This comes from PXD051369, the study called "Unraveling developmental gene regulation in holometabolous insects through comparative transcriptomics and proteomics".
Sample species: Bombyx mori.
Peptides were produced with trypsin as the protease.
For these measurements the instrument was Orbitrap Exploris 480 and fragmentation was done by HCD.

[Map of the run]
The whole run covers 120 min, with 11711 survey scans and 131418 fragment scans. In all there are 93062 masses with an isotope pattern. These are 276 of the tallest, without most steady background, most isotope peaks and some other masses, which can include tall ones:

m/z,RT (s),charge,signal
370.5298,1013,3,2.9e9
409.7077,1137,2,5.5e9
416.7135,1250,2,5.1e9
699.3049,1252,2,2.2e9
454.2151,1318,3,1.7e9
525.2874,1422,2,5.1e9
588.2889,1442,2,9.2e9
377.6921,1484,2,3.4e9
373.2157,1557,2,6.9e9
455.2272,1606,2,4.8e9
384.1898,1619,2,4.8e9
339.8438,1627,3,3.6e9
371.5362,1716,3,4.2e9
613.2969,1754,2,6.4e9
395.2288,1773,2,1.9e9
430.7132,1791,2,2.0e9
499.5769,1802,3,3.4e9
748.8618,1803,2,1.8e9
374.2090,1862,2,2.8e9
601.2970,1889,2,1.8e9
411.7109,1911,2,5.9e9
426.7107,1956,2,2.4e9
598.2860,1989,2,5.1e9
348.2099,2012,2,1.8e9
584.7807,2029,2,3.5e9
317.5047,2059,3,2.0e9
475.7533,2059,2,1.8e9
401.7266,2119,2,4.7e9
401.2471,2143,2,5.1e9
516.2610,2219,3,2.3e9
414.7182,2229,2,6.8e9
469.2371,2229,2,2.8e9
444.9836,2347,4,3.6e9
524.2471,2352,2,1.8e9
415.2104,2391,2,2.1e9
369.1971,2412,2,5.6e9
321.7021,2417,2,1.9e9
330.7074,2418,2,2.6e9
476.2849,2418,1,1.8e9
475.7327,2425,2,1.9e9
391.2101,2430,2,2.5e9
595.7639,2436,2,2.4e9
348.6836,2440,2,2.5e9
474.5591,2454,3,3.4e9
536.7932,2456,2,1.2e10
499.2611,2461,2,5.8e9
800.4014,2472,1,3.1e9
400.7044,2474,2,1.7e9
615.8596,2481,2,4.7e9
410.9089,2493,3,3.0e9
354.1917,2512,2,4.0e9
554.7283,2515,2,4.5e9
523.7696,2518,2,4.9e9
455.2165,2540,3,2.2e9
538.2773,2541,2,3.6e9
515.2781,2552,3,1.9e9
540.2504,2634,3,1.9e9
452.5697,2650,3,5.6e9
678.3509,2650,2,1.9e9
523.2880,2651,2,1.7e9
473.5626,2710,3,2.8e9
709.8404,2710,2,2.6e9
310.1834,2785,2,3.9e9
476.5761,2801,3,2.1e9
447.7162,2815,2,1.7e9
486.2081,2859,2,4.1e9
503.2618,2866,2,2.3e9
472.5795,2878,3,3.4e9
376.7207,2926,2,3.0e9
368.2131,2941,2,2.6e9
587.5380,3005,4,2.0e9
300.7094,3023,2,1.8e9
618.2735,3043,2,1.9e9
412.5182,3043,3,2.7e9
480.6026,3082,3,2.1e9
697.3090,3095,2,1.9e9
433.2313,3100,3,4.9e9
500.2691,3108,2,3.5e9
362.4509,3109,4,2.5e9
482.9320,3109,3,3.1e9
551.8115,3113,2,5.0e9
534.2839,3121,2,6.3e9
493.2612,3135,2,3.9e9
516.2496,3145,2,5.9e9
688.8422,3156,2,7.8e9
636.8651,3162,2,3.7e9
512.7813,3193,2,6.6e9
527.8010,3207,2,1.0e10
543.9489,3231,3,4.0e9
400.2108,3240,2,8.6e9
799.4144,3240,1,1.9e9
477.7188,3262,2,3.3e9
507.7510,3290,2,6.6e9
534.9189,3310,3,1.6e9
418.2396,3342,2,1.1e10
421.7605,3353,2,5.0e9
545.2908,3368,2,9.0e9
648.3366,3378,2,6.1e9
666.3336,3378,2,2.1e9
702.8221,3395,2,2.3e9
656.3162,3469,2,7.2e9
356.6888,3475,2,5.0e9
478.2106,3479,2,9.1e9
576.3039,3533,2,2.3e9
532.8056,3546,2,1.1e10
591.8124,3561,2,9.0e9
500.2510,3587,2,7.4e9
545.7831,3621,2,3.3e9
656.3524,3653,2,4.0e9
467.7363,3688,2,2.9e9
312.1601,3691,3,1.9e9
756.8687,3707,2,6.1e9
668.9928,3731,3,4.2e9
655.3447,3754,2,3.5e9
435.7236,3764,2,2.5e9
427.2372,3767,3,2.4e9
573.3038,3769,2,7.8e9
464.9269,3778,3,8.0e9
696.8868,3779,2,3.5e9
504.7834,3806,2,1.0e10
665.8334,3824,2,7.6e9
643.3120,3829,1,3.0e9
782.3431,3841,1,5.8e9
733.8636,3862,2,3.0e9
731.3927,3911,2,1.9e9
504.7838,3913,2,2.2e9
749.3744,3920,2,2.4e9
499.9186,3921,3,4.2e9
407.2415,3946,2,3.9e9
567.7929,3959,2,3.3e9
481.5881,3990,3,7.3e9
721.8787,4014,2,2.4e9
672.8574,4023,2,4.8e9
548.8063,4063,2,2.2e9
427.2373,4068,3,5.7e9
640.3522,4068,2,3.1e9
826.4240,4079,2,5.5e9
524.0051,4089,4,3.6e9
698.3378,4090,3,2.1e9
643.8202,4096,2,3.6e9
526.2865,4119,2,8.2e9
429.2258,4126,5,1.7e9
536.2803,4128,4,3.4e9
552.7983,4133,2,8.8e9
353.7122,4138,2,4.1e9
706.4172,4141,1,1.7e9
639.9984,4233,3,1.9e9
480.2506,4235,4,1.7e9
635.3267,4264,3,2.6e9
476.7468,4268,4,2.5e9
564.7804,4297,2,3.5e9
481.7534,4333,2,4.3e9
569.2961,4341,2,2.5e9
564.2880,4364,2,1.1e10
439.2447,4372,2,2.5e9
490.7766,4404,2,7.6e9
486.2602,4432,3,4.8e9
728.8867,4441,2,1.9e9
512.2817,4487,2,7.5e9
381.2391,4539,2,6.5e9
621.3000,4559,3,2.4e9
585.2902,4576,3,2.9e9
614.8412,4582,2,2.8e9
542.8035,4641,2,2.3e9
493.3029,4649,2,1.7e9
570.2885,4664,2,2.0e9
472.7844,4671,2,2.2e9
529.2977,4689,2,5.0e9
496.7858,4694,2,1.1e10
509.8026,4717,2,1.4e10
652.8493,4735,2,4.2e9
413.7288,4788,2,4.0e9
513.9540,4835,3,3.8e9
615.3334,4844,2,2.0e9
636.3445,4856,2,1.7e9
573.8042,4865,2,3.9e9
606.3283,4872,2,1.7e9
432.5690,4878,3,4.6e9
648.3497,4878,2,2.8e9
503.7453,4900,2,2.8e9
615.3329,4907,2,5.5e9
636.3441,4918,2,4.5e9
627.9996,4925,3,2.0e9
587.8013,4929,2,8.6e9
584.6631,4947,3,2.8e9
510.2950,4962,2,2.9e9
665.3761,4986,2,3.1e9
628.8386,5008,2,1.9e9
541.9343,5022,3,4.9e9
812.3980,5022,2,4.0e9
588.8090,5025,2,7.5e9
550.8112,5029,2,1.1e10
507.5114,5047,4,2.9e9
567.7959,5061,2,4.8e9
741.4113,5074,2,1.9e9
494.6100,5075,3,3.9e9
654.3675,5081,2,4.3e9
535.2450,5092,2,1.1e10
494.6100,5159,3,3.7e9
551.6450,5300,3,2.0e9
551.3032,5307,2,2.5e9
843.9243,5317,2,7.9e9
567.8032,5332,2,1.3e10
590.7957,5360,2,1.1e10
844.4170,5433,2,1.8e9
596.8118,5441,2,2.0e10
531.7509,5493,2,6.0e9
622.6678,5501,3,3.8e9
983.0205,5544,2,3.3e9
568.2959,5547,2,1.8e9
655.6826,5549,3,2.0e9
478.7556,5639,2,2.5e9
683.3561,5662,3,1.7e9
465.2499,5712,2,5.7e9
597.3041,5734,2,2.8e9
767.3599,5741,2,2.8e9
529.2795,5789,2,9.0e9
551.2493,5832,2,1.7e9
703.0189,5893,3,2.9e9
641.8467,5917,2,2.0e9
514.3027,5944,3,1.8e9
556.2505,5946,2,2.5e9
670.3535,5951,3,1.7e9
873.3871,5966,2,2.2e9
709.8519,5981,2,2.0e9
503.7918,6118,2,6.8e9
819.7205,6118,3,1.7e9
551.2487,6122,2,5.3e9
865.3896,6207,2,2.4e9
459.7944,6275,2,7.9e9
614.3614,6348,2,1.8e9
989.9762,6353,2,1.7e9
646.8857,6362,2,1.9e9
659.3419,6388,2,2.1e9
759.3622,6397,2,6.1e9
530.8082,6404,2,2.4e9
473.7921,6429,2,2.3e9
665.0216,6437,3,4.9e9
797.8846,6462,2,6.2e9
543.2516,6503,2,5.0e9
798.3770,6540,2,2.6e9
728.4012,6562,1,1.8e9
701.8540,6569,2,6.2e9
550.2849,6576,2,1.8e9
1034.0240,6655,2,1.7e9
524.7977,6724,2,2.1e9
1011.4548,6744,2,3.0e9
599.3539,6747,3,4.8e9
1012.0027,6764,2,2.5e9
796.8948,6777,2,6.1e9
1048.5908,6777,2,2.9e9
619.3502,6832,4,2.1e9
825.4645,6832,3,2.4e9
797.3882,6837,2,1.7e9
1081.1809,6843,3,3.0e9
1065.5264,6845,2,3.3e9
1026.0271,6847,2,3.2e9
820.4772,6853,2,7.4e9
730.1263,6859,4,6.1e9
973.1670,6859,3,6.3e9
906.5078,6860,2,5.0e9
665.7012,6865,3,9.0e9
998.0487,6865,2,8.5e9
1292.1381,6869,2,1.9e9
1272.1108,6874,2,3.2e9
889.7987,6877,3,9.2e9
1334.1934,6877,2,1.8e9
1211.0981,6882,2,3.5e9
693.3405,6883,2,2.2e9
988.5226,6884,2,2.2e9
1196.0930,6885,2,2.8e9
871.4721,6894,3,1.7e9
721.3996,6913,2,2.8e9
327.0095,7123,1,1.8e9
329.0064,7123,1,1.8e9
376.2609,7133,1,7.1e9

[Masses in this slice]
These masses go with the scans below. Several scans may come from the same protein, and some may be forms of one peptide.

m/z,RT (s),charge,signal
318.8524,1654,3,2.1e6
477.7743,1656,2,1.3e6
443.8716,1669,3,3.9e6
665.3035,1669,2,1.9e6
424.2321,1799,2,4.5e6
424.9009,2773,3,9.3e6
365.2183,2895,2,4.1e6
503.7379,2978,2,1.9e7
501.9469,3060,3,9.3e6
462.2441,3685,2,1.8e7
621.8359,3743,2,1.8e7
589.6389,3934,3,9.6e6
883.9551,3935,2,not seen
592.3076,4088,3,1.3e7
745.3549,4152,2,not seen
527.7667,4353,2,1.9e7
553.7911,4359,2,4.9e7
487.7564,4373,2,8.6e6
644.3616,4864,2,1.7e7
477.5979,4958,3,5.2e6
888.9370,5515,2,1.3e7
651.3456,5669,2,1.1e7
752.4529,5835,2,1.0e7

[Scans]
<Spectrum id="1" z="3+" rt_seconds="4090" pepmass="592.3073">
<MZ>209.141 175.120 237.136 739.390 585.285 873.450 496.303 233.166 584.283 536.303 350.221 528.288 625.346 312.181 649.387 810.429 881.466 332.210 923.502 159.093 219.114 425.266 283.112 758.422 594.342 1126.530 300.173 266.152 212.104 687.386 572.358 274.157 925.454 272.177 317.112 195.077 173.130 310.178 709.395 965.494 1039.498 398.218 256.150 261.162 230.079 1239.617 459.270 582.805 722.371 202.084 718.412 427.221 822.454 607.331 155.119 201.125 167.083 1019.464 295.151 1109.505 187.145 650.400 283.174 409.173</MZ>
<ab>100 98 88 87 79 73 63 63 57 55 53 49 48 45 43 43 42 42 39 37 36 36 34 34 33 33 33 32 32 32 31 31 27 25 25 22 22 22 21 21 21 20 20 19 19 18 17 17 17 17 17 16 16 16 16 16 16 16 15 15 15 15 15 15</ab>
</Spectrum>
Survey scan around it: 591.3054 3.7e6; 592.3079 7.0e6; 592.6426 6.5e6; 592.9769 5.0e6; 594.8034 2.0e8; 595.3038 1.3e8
Explained peaks: 209.141 (a2) | 175.120 (y1) | 237.136 (b2) | 739.390 (y6) | 496.303 (y4) | 536.303 (b4) | 350.221 (b3) | 625.346 (y5) | 312.181 (y2) | 649.387 (b5) | 810.429 (y7) | 332.210 (b3-H2O) | 159.093 (imm. W) | 425.266 (y3) | 1126.530 (y10) | 300.173 (internal-IW) | 925.454 (y8) | 272.177 (internal-IW-CO) | 317.112 (internal-SND) | 173.130 (internal-LS-CO) | 965.494 (b8) | 1039.498 (y9) | 230.079 (internal-ND) | 1239.617 (y11) | 202.084 (internal-SN) | 718.412 (b6-H2O) | 607.331 (y5-H2O) | 201.125 (internal-LS) | 295.151 (y2-NH3) | 1109.505 (y10-NH3)
Peptide: HVIWLSNDANEAIHR (almost certain)
Protein: Xaa-Pro aminopeptidase ApepP (A0A8R1WEG3)

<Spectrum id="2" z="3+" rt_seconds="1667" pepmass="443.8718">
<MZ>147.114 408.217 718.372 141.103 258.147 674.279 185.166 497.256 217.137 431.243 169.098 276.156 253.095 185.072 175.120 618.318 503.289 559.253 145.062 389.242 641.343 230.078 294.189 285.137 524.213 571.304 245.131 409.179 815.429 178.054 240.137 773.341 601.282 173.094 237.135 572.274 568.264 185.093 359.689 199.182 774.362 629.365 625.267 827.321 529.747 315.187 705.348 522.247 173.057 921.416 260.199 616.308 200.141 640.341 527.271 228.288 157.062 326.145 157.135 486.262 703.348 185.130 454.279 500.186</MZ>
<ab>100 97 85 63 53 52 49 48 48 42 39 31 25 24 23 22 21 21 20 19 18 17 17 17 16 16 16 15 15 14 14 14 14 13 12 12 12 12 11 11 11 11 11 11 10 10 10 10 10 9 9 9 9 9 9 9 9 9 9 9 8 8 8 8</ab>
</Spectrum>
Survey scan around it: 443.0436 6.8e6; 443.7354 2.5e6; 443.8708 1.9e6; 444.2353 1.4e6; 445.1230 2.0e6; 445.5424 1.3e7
Explained peaks: 147.114 (y1) | 258.147 (y2-H2O) | 276.156 (y2) | 618.318 (y5) | 503.289 (y4) | 145.062 (a2) | 389.242 (y3) | 524.213 (b5) | 409.179 (b4) | 601.282 (y5-NH3) | 625.267 (b6) | 827.321 (b8) | 529.747 (y9(2+)) | 705.348 (y6) | 173.057 (b2) | 921.416 (y8) | 486.262 (y4-NH3)
Peptide: DGVHDTSDNLEK (almost certain)
Protein: Inositol-3-phosphate synthase (101745369, A0A8R1WFZ9)

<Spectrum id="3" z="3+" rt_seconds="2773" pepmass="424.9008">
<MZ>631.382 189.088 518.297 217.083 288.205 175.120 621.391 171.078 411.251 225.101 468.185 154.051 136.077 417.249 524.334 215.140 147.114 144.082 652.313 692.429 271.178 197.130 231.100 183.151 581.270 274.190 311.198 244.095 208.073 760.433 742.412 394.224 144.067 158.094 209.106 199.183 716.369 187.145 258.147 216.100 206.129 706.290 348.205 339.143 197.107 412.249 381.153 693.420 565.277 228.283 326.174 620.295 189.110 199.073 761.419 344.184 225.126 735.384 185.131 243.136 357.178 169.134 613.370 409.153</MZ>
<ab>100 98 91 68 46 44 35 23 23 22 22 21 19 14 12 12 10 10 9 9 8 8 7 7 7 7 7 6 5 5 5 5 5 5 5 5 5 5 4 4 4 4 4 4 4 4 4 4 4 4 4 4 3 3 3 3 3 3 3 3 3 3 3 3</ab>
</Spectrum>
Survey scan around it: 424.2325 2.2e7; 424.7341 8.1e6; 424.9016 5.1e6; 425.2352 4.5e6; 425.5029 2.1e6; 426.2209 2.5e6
Explained peaks: 175.120 (y1) | 621.391 (y5) | 411.251 (y3) | 225.101 (b2) | 468.185 (b4) | 524.334 (y4) | 652.313 (b6) | 692.429 (y6) | 581.270 (b5) | 274.190 (y2) | 311.198 (y5(2+)) | 394.224 (y3-NH3) | 158.094 (y1-NH3) | 206.129 (y3(2+)) | 348.205 (internal-PLH) | 339.143 (b3) | 197.107 (a2) | 381.153 (internal-HNE) | 357.178 (internal-NEL)
Peptide: SHNELAPLHVR (almost certain)
Protein: Xaa-Pro aminopeptidase ApepP (A0A8R1WEG3)

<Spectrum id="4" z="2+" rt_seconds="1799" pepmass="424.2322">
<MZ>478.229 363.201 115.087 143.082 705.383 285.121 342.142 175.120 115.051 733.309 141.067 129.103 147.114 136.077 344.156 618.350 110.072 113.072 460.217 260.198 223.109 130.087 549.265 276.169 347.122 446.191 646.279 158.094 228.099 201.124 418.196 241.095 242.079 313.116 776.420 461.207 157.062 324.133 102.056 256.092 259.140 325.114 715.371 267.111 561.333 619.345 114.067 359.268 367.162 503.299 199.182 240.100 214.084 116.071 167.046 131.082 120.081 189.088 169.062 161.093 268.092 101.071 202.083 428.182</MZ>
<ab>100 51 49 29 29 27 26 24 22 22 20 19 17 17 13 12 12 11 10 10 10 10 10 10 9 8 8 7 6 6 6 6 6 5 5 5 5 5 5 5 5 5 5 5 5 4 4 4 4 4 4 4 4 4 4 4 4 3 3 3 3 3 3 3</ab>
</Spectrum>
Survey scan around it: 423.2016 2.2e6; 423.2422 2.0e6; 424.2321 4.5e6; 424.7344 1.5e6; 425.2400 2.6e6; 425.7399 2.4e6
Explained peaks: 115.087 (a2) | 143.082 (b2) | 705.383 (y7) | 129.103 (y1-H2O) | 147.114 (y1) | 618.350 (y6) | 260.198 (y2) | 130.087 (y1-NH3) | 347.122 (internal-SGSD) | 776.420 (y8) | 561.333 (y5) | 359.268 (y3)
Peptide: AASGSDVLK (almost certain)
Protein: Xaa-Pro aminopeptidase ApepP (A0A8R1WEG3)

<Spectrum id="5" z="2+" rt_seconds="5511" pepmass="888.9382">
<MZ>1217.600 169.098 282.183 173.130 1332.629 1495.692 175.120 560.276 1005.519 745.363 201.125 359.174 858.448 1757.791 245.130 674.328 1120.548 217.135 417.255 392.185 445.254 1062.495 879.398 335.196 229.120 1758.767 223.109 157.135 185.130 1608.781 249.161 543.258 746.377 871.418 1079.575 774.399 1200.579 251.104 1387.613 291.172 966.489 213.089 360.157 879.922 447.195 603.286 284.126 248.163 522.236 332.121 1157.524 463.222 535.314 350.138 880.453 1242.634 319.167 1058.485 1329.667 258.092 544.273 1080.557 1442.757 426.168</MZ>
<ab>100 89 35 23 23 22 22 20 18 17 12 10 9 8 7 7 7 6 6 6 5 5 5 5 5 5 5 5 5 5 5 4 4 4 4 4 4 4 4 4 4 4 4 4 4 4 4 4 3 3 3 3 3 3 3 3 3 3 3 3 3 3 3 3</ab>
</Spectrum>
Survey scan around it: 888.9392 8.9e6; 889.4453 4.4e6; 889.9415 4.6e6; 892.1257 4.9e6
Explained peaks: 1217.600 (y11) | 169.098 (b2) | 282.183 (b3) | 1332.629 (y12) | 1495.692 (y13) | 175.120 (y1) | 560.276 (b5) | 1005.519 (y9) | 745.363 (y7) | 858.448 (y8) | 674.328 (y6) | 1120.548 (y10) | 392.185 (internal-IYD) | 157.135 (internal-AI-CO) | 185.130 (internal-AI) | 1608.781 (y14) | 1200.579 (y11-NH3) | 213.089 (internal-DP) | 360.157 (internal-PDF) | 603.286 (y5) | 463.222 (internal-AIYD)
Peptide: PAIYDPDFIAANQADR (almost certain)
Protein: Inositol-3-phosphate synthase (101745369, A0A8R1WFZ9)

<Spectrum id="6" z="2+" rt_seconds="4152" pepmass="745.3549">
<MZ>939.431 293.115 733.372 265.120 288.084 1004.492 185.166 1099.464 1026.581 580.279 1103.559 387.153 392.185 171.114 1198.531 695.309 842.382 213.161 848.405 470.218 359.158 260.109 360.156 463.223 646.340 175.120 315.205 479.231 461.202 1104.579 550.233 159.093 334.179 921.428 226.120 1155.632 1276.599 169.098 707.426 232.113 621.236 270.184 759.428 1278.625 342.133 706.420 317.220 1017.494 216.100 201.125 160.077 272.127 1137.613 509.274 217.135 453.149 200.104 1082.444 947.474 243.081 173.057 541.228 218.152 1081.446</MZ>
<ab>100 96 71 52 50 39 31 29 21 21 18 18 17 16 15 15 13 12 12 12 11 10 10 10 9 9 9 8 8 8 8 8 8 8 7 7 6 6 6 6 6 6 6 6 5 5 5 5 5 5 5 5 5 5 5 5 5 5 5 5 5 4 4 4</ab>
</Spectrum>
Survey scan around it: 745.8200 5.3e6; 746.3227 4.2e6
Explained peaks: 733.372 (y6) | 288.084 (b3) | 1004.492 (y9) | 1103.559 (y10) | 387.153 (b4) | 848.405 (y7) | 359.158 (a4) | 175.120 (y1) | 272.127 (internal-GDV) | 947.474 (y8) | 173.057 (b2)
Peptide: DGDVVGVDPQTMTR (almost certain)
Protein: Xaa-Pro aminopeptidase ApepP (A0A8R1WEG3)
Likely co-fragmented peptide: YEVC(cam)PFDTC(cam)TAK, charge 2, m/z 745.82; its peaks: 218.152 (y2) | 293.115 (b2) | 392.185 (b3) | 479.231 (y4) | 580.279 (y5) | 695.309 (y6) | 842.382 (y7) | 939.431 (y8) | 1099.464 (y9) | 1198.531 (y10)

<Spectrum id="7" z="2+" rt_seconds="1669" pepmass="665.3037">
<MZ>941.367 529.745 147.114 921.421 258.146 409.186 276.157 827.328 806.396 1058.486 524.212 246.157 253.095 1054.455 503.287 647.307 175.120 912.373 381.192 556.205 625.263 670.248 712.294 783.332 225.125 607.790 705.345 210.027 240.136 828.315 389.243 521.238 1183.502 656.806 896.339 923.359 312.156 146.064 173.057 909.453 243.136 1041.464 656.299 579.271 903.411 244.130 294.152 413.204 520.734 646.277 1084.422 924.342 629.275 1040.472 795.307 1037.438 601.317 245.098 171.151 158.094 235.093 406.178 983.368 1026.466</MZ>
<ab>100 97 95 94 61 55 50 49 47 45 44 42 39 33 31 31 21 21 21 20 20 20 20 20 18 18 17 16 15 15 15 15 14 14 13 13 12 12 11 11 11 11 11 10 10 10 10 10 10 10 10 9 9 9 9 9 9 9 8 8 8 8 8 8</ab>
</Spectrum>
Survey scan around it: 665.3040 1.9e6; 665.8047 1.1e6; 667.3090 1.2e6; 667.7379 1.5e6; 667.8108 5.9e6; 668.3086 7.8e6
Same neutral mass as scan 2, in a different charge state and at about the same time. Recurring here: scan 2's b8, y1, y2, y3, y4, y6, y8 and y9(2+).
Explained peaks: 941.367 (b9) | 529.745 (y9(2+)) | 147.114 (y1) | 921.421 (y8) | 258.146 (y2-H2O) | 409.186 (b4) | 276.157 (y2) | 827.328 (b8) | 806.396 (y7) | 1058.486 (y9) | 524.212 (b5) | 253.095 (internal-HD) | 1054.455 (b10) | 503.287 (y4) | 381.192 (a4) | 625.263 (b6) | 712.294 (b7) | 225.125 (internal-LE-H2O) | 607.790 (y11(2+)) | 705.345 (y6) | 389.243 (y3) | 521.238 (y9-NH3(2+)) | 1183.502 (b11) | 656.806 (precursor-H2O(2+)+i) | 923.359 (b9-H2O) | 173.057 (b2) | 243.136 (internal-LE) | 1041.464 (y9-NH3) | 656.299 (precursor-H2O(2+)) | 903.411 (y8-H2O) | 244.130 (a3) | 520.734 (y9-H2O(2+)) | 924.342 (b9-NH3) | 1040.472 (y9-H2O)
Peptide: DGVHDTSDNLEK (almost certain)
Protein: Inositol-3-phosphate synthase (101745369, A0A8R1WFZ9)

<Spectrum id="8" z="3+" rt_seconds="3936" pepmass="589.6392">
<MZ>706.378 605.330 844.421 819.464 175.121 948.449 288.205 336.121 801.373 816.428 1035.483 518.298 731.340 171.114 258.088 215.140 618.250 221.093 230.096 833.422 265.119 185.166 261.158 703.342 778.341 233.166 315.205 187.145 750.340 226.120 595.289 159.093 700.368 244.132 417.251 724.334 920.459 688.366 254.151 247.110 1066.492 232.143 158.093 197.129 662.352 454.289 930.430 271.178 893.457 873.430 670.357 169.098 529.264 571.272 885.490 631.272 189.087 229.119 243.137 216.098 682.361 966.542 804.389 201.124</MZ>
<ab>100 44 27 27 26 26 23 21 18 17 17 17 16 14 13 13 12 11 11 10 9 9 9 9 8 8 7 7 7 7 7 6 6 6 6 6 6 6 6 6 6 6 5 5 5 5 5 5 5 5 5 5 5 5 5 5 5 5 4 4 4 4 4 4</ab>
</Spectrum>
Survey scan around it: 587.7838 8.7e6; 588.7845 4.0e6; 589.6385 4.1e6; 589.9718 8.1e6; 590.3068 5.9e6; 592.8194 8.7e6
Explained peaks: 706.378 (y6) | 605.330 (y5) | 819.464 (y7) | 175.121 (y1) | 948.449 (b9) | 288.205 (y2) | 801.373 (b8) | 518.298 (y4) | 171.114 (b2) | 215.140 (internal-IT) | 187.145 (internal-IT-CO) | 244.132 (internal-DK) | 417.251 (y3) | 920.459 (a9) | 688.366 (y6-H2O) | 158.093 (y1-NH3) | 197.129 (internal-IT-H2O) | 930.430 (b9-H2O) | 271.178 (y2-NH3) | 529.264 (b5) | 189.087 (internal-TS) | 243.137 (internal-EL) | 216.098 (internal-QS) | 966.542 (y8)
Peptide: AVDKDQSGFITSTELR (almost certain)
Protein: EF-hand domain-containing protein (A0A8R2LYK2)

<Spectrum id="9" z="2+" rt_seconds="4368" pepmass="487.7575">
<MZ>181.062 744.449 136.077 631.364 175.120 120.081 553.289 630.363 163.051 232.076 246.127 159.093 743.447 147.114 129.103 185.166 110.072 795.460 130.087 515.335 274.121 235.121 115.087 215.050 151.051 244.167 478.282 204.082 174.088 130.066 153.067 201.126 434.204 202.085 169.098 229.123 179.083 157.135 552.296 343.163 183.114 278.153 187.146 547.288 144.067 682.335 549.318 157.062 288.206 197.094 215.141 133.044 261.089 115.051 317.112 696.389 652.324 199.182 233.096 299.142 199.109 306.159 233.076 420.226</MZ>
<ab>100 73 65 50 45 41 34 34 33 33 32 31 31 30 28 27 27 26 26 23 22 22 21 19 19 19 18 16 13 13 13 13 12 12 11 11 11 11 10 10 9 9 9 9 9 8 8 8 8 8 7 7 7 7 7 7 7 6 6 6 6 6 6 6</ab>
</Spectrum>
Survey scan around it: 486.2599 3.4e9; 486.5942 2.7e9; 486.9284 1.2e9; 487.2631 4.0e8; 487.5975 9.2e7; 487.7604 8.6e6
Explained peaks: 175.120 (y1) | 630.363 (y5) | 232.076 (b2) | 743.447 (y6) | 515.335 (y4) | 204.082 (a2) | 288.206 (y2) | 133.044 (imm. C(cam))
Peptide: AC(cam)IDNLLR (highly likely)
Protein: Inositol-3-phosphate synthase (101745369, A0A8R1WFZ9)

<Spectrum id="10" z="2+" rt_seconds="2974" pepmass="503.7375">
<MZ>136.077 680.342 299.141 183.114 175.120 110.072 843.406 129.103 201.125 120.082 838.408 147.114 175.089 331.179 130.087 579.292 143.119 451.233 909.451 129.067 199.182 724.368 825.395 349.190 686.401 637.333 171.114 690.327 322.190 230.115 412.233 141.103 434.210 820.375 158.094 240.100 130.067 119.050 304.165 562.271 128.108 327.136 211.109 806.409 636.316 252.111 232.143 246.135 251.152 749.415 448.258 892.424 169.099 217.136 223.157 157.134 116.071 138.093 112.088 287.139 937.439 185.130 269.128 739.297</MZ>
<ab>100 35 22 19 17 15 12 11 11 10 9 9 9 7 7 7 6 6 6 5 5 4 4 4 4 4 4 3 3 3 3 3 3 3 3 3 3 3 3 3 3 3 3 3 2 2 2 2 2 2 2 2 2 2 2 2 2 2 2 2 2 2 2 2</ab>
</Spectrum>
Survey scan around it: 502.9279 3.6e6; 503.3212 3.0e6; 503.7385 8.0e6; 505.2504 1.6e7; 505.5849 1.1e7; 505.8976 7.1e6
Explained peaks: 136.077 (imm. Y) | 680.342 (y5) | 299.141 (a2) | 175.120 (y1) | 843.406 (y6) | 120.082 (imm. F) | 579.292 (y4) | 451.233 (y3) | 825.395 (y6-H2O) | 230.115 (internal-TQ) | 434.210 (y3-NH3) | 158.094 (y1-NH3) | 304.165 (y2) | 562.271 (y4-NH3) | 327.136 (b2) | 112.088 (imm. R-NH3) | 287.139 (y2-NH3)
Peptide: YYTQFER (almost certain)
Protein: Xaa-Pro aminopeptidase ApepP (A0A8R1WEG3)

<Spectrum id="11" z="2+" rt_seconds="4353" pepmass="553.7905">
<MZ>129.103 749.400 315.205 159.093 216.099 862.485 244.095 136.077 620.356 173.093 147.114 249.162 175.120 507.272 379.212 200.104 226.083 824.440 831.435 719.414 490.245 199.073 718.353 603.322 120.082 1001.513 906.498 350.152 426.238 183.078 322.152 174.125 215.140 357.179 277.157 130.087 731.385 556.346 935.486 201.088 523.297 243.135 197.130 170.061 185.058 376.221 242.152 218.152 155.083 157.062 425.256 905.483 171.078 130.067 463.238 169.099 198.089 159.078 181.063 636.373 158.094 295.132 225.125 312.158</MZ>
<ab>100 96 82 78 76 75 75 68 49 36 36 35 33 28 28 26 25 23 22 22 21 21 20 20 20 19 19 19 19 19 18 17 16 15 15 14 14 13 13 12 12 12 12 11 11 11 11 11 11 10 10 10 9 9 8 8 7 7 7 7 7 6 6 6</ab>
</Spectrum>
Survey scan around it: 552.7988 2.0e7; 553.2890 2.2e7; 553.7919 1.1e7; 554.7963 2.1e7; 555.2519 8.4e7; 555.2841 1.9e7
Explained peaks: 749.400 (y6) | 216.099 (a2) | 862.485 (y7) | 244.095 (b2) | 620.356 (y5) | 175.120 (y1) | 507.272 (y4) | 379.212 (y3) | 226.083 (b2-H2O) | 490.245 (y4-NH3) | 120.082 (imm. F) | 357.179 (b3) | 731.385 (y6-H2O) | 158.094 (y1-NH3)
Peptide: NEIELQGFR isolated at M+1 (almost certain)
Protein: Xaa-Pro aminopeptidase ApepP (A0A8R1WEG3)

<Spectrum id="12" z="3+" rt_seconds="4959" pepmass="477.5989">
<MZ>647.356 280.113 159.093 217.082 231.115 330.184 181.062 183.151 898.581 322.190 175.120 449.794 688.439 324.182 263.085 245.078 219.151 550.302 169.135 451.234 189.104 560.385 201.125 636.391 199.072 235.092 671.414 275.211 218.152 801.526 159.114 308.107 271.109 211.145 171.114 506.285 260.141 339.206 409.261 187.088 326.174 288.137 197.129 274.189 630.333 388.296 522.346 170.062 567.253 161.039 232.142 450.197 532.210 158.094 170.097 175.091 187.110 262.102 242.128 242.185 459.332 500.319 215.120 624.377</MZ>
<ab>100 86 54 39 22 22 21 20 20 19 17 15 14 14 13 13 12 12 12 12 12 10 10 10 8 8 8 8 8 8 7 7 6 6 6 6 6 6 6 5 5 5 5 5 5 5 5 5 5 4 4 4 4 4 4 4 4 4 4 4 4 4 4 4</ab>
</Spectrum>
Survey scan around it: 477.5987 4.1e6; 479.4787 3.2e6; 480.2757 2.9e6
Explained peaks: 159.093 (imm. W) | 217.082 (a2) | 898.581 (y8) | 449.794 (y8(2+)) | 688.439 (y6) | 245.078 (b2) | 560.385 (y5) | 671.414 (y6-NH3) | 275.211 (y2) | 801.526 (y7) | 339.206 (internal-PIQ) | 388.296 (y3) | 532.210 (b4) | 459.332 (y4) | 500.319 (y9(2+)) | 624.377 (internal-PIQTAL)
Peptide: DEWTPIQTALKK isolated at M+1 (almost certain)
Protein: Xaa-Pro aminopeptidase ApepP (A0A8R1WEG3)

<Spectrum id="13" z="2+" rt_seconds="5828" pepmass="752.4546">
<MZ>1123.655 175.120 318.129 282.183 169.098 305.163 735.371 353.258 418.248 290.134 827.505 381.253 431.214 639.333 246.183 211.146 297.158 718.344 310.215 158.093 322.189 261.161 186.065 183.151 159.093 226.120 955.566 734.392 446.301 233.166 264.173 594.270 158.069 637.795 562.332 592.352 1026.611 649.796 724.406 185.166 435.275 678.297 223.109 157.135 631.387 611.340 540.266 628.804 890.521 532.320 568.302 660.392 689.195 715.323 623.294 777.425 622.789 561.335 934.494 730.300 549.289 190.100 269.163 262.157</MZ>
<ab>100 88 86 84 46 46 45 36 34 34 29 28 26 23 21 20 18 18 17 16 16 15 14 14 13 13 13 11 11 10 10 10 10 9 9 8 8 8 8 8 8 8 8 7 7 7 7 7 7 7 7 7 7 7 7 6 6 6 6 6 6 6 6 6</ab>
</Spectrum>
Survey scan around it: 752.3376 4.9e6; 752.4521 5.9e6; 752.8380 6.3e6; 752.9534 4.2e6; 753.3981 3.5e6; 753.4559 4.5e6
Explained peaks: 1123.655 (y12) | 282.183 (b3) | 169.098 (b2) | 353.258 (a4) | 827.505 (y8) | 381.253 (b4) | 297.158 (internal-PAGA) | 310.215 (internal-PLV) | 226.120 (internal-PAG) | 955.566 (y10) | 264.173 (b3-H2O) | 562.332 (y12(2+)) | 1026.611 (y11) | 631.387 (y6)
Peptide: APLVPAGAPVVNALSK (highly likely)
Protein: Inositol-3-phosphate synthase (101745369, A0A8R1WFZ9)

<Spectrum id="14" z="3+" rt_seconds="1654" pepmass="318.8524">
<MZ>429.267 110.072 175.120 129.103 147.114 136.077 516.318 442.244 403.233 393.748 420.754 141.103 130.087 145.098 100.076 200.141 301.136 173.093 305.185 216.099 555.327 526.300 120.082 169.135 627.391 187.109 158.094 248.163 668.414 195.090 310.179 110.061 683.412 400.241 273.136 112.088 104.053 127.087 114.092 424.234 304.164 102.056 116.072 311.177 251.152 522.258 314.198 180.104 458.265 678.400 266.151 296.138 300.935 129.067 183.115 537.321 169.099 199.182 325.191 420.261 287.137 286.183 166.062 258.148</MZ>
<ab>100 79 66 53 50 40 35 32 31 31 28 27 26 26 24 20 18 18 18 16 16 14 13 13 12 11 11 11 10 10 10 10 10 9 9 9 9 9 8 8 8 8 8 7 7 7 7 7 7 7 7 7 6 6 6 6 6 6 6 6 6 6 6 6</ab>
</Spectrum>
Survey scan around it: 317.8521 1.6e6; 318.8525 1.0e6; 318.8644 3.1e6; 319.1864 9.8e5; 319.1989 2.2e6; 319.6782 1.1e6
Explained peaks: 110.072 (imm. H) | 129.103 (y1-H2O) | 147.114 (y1) | 442.244 (y4) | 130.087 (y1-NH3) | 145.098 (a2) | 173.093 (b2) | 305.185 (y3) | 555.327 (y5) | 248.163 (y2) | 668.414 (y6) | 424.234 (y4-H2O) | 116.072 (y2-NH3(2+)) | 296.138 (internal-HGT) | 537.321 (y5-H2O) | 287.137 (b3)
Peptide: ATNLIHGTK (almost certain)
Protein: Inositol-3-phosphate synthase (101745369, A0A8R1WFZ9)

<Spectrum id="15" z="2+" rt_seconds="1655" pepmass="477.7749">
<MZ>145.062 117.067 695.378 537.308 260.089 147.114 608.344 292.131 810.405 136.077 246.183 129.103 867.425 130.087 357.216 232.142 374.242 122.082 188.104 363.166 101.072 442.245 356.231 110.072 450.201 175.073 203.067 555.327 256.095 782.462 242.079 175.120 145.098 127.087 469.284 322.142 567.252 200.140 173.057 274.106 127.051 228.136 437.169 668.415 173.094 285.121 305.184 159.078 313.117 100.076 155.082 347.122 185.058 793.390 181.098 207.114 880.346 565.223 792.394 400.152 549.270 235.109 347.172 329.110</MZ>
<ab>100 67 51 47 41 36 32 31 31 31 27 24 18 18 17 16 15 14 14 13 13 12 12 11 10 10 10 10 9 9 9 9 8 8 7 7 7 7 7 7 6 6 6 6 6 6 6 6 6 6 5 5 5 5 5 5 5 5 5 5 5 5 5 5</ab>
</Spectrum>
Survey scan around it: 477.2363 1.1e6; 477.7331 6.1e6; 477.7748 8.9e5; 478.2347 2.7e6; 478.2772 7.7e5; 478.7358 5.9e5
Same neutral mass as scan 14, at another charge and at about the same time. The peaks in common include that scan's b2, y1, y3, y4, y5 and y6.
Explained peaks: 147.114 (y1) | 129.103 (y1-H2O) | 130.087 (y1-NH3) | 442.245 (y4) | 110.072 (imm. H) | 555.327 (y5) | 782.462 (y7) | 145.098 (a2) | 668.415 (y6) | 173.094 (b2) | 305.184 (y3) | 155.082 (b2-H2O)
Peptide: ATNLIHGTK (almost certain)
Protein: Inositol-3-phosphate synthase (101745369, A0A8R1WFZ9)

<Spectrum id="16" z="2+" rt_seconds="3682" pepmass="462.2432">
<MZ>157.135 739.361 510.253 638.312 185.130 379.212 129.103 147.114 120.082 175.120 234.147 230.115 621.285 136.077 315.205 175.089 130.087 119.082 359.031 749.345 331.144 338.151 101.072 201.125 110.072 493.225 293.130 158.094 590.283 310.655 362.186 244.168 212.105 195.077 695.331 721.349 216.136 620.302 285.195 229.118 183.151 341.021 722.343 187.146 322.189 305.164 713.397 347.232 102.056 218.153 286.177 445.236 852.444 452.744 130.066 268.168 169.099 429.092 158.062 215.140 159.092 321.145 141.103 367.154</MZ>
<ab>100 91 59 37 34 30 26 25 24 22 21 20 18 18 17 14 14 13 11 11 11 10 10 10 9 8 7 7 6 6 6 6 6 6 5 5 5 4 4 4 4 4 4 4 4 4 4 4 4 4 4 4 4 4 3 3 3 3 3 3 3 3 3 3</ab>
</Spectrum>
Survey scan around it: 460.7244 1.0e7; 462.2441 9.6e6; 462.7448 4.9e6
Explained peaks: 157.135 (a2) | 739.361 (y6) | 510.253 (y4) | 638.312 (y5) | 185.130 (b2) | 379.212 (y3) | 120.082 (imm. F) | 175.120 (y1) | 230.115 (internal-TQ) | 621.285 (y5-NH3) | 101.072 (imm. Q) | 493.225 (y4-NH3) | 158.094 (y1-NH3) | 362.186 (y3-NH3) | 212.105 (internal-TQ-H2O) | 721.349 (y6-H2O) | 187.146 (internal-LT-CO) | 322.189 (y2) | 305.164 (y2-NH3) | 286.177 (b3) | 852.444 (y7) | 268.168 (b3-H2O) | 215.140 (internal-LT)
Peptide: ALTQMGFR (almost certain)
Protein: EF-hand domain-containing protein (A0A8R2LYK2)

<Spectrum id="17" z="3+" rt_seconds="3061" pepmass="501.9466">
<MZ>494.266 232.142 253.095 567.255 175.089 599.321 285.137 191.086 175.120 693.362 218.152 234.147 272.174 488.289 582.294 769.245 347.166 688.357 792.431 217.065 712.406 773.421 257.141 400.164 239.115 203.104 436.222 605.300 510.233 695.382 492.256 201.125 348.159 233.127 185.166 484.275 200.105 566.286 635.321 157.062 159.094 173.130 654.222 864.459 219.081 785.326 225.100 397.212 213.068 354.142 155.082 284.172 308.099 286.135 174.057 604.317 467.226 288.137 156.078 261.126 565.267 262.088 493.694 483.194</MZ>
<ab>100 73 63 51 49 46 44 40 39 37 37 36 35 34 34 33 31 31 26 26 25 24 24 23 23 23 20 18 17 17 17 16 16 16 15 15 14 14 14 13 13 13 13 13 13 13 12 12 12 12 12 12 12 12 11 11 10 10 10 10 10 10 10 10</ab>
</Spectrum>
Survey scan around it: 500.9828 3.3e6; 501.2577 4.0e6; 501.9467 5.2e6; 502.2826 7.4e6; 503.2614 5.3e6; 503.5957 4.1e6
Explained peaks: 494.266 (y4) | 599.321 (b5) | 693.362 (y6) | 234.147 (y2) | 582.294 (b5-NH3) | 792.431 (y7) | 712.406 (b6) | 605.300 (y5-NH3) | 695.382 (b6-NH3) | 348.159 (internal-PYS) | 397.212 (y3) | 604.317 (y5-H2O)
Peptide: KIDNQLVAQPYSK (almost certain)
Protein: Inositol-3-phosphate synthase (101745369, A0A8R1WFZ9)

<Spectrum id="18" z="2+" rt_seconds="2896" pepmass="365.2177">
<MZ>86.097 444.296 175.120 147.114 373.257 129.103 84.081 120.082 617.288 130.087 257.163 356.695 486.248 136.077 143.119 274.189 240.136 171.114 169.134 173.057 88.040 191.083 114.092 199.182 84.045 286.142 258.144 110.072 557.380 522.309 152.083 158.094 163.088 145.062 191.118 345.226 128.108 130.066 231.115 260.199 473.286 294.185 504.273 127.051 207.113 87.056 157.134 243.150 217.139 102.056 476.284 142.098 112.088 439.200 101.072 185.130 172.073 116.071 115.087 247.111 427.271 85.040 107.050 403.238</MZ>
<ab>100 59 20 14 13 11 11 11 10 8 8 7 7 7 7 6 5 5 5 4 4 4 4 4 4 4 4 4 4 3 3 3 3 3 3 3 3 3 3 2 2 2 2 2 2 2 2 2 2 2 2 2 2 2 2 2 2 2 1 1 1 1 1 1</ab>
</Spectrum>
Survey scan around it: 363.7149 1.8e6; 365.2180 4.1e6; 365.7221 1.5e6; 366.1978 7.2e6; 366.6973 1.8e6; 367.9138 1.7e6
Explained peaks: 86.097 (imm. L/I) | 444.296 (y4) | 175.120 (y1) | 373.257 (y3) | 257.163 (y2-NH3) | 143.119 (internal-GI-CO) | 274.189 (y2) | 171.114 (internal-GI) | 173.057 (b2) | 88.040 (a1) | 286.142 (b3) | 258.144 (a3) | 557.380 (y5) | 158.094 (y1-NH3) | 145.062 (a2) | 157.134 (internal-IA-CO) | 112.088 (imm. R-NH3) | 185.130 (internal-IA) | 427.271 (y4-NH3)
Peptide: DGIAVVR (highly likely)
Protein: Xaa-Pro aminopeptidase ApepP (A0A8R1WEG3)

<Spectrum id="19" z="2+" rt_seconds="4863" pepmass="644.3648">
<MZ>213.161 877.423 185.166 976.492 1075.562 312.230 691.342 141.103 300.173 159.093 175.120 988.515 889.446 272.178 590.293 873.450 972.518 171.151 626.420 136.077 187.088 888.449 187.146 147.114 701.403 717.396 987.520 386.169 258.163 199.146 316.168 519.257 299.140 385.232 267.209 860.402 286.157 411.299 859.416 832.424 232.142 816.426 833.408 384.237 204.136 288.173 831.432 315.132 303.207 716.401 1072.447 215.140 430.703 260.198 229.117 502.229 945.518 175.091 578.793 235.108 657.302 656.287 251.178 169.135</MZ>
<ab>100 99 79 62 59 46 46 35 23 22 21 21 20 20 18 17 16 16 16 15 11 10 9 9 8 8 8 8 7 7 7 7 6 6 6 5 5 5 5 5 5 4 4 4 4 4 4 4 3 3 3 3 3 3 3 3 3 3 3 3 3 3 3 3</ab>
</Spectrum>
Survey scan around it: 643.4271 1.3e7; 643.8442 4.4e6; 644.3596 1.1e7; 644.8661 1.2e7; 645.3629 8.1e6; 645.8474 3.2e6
Explained peaks: 213.161 (b2) | 877.423 (y7) | 185.166 (a2) | 976.492 (y8) | 1075.562 (y9) | 312.230 (b3) | 691.342 (y6) | 159.093 (imm. W) | 175.120 (y1) | 590.293 (y5) | 171.151 (internal-VV-CO) | 258.163 (internal-VW-CO) | 199.146 (internal-VV) | 519.257 (y4) | 860.402 (y7-NH3) | 286.157 (internal-VW) | 411.299 (b4) | 859.416 (y7-H2O) | 430.703 (y7-NH3(2+)) | 502.229 (y4-NH3)
Peptide: VIVVWTANTER (highly likely)
Protein: Inositol-3-phosphate synthase (101745369, A0A8R1WFZ9)

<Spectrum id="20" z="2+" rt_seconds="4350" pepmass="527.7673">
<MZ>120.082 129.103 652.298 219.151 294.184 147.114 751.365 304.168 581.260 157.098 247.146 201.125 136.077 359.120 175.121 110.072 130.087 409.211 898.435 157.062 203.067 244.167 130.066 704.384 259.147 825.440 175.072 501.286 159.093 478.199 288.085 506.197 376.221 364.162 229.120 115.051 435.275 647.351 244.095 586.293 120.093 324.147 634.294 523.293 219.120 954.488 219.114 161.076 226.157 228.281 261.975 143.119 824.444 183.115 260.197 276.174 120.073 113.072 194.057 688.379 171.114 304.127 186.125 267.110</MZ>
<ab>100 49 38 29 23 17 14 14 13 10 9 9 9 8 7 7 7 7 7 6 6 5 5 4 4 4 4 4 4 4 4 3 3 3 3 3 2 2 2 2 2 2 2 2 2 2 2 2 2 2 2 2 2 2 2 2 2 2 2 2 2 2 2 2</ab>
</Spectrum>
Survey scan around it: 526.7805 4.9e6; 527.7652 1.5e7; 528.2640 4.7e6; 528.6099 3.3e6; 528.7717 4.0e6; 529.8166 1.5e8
Explained peaks: 120.082 (imm. F) | 129.103 (a2) | 652.298 (y6) | 219.151 (internal-VF-CO) | 294.184 (y2) | 147.114 (y1) | 751.365 (y7) | 304.168 (b3) | 581.260 (y5) | 157.098 (b2) | 247.146 (internal-VF) | 359.120 (internal-AGDD) | 130.087 (y1-NH3) | 409.211 (y3) | 898.435 (y8) | 288.085 (internal-GDD) | 244.095 (internal-AGD) | 143.119 (internal-VA-CO) | 276.174 (a3) | 171.114 (internal-VA)
Peptide: GVFVAGDDFK (almost certain)
Protein: Inositol-3-phosphate synthase (101745369, A0A8R1WFZ9)

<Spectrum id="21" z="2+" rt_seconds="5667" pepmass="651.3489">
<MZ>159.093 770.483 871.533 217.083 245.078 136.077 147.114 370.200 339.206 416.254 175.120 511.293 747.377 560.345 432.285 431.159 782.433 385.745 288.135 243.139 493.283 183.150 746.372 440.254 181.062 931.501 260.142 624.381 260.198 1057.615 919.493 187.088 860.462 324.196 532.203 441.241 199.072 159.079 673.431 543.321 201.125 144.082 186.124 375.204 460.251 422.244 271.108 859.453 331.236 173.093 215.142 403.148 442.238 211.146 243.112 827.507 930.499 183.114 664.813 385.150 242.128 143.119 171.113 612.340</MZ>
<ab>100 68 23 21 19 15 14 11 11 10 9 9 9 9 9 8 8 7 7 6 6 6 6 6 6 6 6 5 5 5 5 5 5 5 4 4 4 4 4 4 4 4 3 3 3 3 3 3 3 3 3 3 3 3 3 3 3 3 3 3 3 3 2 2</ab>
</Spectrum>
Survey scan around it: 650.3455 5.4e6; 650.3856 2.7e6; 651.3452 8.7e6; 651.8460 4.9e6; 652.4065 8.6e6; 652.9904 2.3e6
Explained peaks: 159.093 (imm. W) | 770.483 (y7) | 871.533 (y8) | 217.083 (a2) | 245.078 (b2) | 147.114 (y1) | 339.206 (internal-PIQ) | 511.293 (internal-PIQTA) | 560.345 (y5) | 432.285 (y4) | 431.159 (b3) | 385.745 (y7(2+)) | 288.135 (internal-WT) | 183.150 (internal-PI-CO) | 440.254 (internal-TPIQ) | 260.142 (internal-WT-CO) | 260.198 (y2) | 1057.615 (y9) | 532.203 (b4) | 673.431 (y6) | 543.321 (y5-NH3) | 331.236 (y3) | 173.093 (internal-TA) | 211.146 (internal-PI)
Peptide: DEWTPIQTALK (highly likely)
Protein: Xaa-Pro aminopeptidase ApepP (A0A8R1WEG3)

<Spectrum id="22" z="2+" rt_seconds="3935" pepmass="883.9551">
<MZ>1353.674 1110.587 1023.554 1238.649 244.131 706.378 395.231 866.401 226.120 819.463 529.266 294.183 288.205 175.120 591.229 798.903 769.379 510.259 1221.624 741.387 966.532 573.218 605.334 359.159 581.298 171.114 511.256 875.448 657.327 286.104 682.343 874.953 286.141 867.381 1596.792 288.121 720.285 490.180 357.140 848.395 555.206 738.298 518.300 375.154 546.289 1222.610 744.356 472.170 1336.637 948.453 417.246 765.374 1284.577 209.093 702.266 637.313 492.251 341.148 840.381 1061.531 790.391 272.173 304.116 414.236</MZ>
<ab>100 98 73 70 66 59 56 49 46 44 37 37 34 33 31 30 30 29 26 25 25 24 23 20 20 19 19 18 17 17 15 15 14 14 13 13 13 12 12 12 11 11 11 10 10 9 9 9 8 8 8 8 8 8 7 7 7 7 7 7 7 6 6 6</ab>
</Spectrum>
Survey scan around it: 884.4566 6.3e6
Same neutral mass as scan 8, at another charge and at about the same time. The peaks in common include that scan's y1, y2, y3, y4, y5, y6, y7 and y8.
Explained peaks: 1353.674 (y12) | 1110.587 (y10) | 1023.554 (y9) | 1238.649 (y11) | 244.131 (internal-DK) | 706.378 (y6) | 819.463 (y7) | 529.266 (b5) | 288.205 (y2) | 175.120 (y1) | 798.903 (y14(2+)) | 1221.624 (y11-NH3) | 741.387 (y13(2+)) | 966.532 (y8) | 605.334 (y5) | 359.159 (internal-DKD) | 171.114 (b2) | 511.256 (b5-H2O) | 875.448 (precursor-NH3(2+)) | 657.327 (b6) | 874.953 (precursor-H2O(2+)) | 286.141 (b3) | 1596.792 (y14) | 518.300 (y4) | 744.356 (b7) | 1336.637 (y12-NH3) | 948.453 (b9) | 417.246 (y3) | 1061.531 (b10) | 790.391 (y14-NH3(2+)) | 414.236 (b4)
Peptide: AVDKDQSGFITSTELR (almost certain)
Protein: EF-hand domain-containing protein (A0A8R2LYK2)

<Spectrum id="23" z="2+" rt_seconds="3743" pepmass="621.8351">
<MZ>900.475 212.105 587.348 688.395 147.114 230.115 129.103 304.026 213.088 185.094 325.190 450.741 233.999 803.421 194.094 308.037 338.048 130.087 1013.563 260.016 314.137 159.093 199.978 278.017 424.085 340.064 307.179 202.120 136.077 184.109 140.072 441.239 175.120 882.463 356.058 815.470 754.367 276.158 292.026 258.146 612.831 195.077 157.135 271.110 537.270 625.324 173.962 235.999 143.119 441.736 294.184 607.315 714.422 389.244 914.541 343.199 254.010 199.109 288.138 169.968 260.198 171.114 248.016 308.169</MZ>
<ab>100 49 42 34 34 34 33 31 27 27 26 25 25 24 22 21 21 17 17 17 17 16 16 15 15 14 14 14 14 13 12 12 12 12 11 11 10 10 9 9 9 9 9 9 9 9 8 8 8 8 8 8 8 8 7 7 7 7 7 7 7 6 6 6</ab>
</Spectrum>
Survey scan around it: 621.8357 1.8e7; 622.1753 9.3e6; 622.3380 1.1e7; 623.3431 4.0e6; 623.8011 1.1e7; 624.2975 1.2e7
Explained peaks: 900.475 (y8) | 212.105 (b2-H2O) | 587.348 (y5) | 688.395 (y6) | 147.114 (y1) | 230.115 (b2) | 129.103 (y1-H2O) | 213.088 (b2-NH3) | 325.190 (b3-H2O) | 450.741 (y8(2+)) | 803.421 (y7) | 130.087 (y1-NH3) | 1013.563 (y9) | 314.137 (internal-PDT) | 202.120 (a2) | 441.239 (internal-PTLE) | 882.463 (y8-H2O) | 276.158 (y2) | 258.146 (y2-H2O) | 612.831 (precursor-H2O(2+)) | 537.270 (b5-H2O) | 625.324 (internal-PDTPTL) | 441.736 (y8-H2O(2+)) | 389.244 (y3) | 343.199 (b3) | 199.109 (internal-TP) | 171.114 (internal-TP-CO)
Peptide: QTLPDTPTLEK (almost certain)
Protein: Xaa-Pro aminopeptidase ApepP (A0A8R1WEG3)

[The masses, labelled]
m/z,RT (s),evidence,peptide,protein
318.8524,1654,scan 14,ATNLIHGTK,Inositol-3-phosphate synthase (A0A8R1WFZ9)
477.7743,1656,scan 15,ATNLIHGTK,Inositol-3-phosphate synthase (A0A8R1WFZ9)
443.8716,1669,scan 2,DGVHDTSDNLEK,Inositol-3-phosphate synthase (A0A8R1WFZ9)
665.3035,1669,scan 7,DGVHDTSDNLEK,Inositol-3-phosphate synthase (A0A8R1WFZ9)
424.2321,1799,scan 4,AASGSDVLK,Xaa-Pro aminopeptidase ApepP (A0A8R1WEG3)
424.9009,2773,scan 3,SHNELAPLHVR,Xaa-Pro aminopeptidase ApepP (A0A8R1WEG3)
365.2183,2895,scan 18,DGIAVVR,Xaa-Pro aminopeptidase ApepP (A0A8R1WEG3)
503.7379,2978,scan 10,YYTQFER,Xaa-Pro aminopeptidase ApepP (A0A8R1WEG3)
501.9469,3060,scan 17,KIDNQLVAQPYSK,Inositol-3-phosphate synthase (A0A8R1WFZ9)
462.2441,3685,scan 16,ALTQMGFR,EF-hand domain-containing protein (A0A8R2LYK2)
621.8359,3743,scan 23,QTLPDTPTLEK,Xaa-Pro aminopeptidase ApepP (A0A8R1WEG3)
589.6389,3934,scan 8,AVDKDQSGFITSTELR,EF-hand domain-containing protein (A0A8R2LYK2)
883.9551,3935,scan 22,AVDKDQSGFITSTELR,EF-hand domain-containing protein (A0A8R2LYK2)
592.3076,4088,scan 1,HVIWLSNDANEAIHR,Xaa-Pro aminopeptidase ApepP (A0A8R1WEG3)
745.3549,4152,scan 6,DGDVVGVDPQTMTR,Xaa-Pro aminopeptidase ApepP (A0A8R1WEG3)
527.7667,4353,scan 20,GVFVAGDDFK,Inositol-3-phosphate synthase (A0A8R1WFZ9)
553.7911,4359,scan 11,NEIELQGFR isolated at M+1,Xaa-Pro aminopeptidase ApepP (A0A8R1WEG3)
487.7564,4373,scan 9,AC(cam)IDNLLR,Inositol-3-phosphate synthase (A0A8R1WFZ9)
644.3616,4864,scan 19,VIVVWTANTER,Inositol-3-phosphate synthase (A0A8R1WFZ9)
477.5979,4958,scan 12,DEWTPIQTALKK isolated at M+1,Xaa-Pro aminopeptidase ApepP (A0A8R1WEG3)
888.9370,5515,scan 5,PAIYDPDFIAANQADR,Inositol-3-phosphate synthase (A0A8R1WFZ9)
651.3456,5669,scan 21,DEWTPIQTALK,Xaa-Pro aminopeptidase ApepP (A0A8R1WEG3)
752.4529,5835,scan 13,APLVPAGAPVVNALSK,Inositol-3-phosphate synthase (A0A8R1WFZ9)

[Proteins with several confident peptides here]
- Scans 1, 3, 4, 6, 10, 11, 12, 18, 21 and 23: 10 peptides of Xaa-Pro aminopeptidase ApepP (A0A8R1WEG3). These scans cover residues 106-112, 124-134, 142-167, 195-205, 318-341, 361-369 and 375-381 of its 674 residues.
- Scans 2, 5, 7, 9, 13, 14, 15, 17, 19 and 20: 8 peptides of Inositol-3-phosphate synthase (101745369, A0A8R1WFZ9). These scans cover residues 34-46, 176-200, 223-233, 239-250, 297-306, 465-480 and 483-490 of its 538 residues.
- Scans 8, 16 and 22: 2 peptides of EF-hand domain-containing protein (A0A8R2LYK2). These scans cover residues 47-62 and 131-138 of its 204 residues.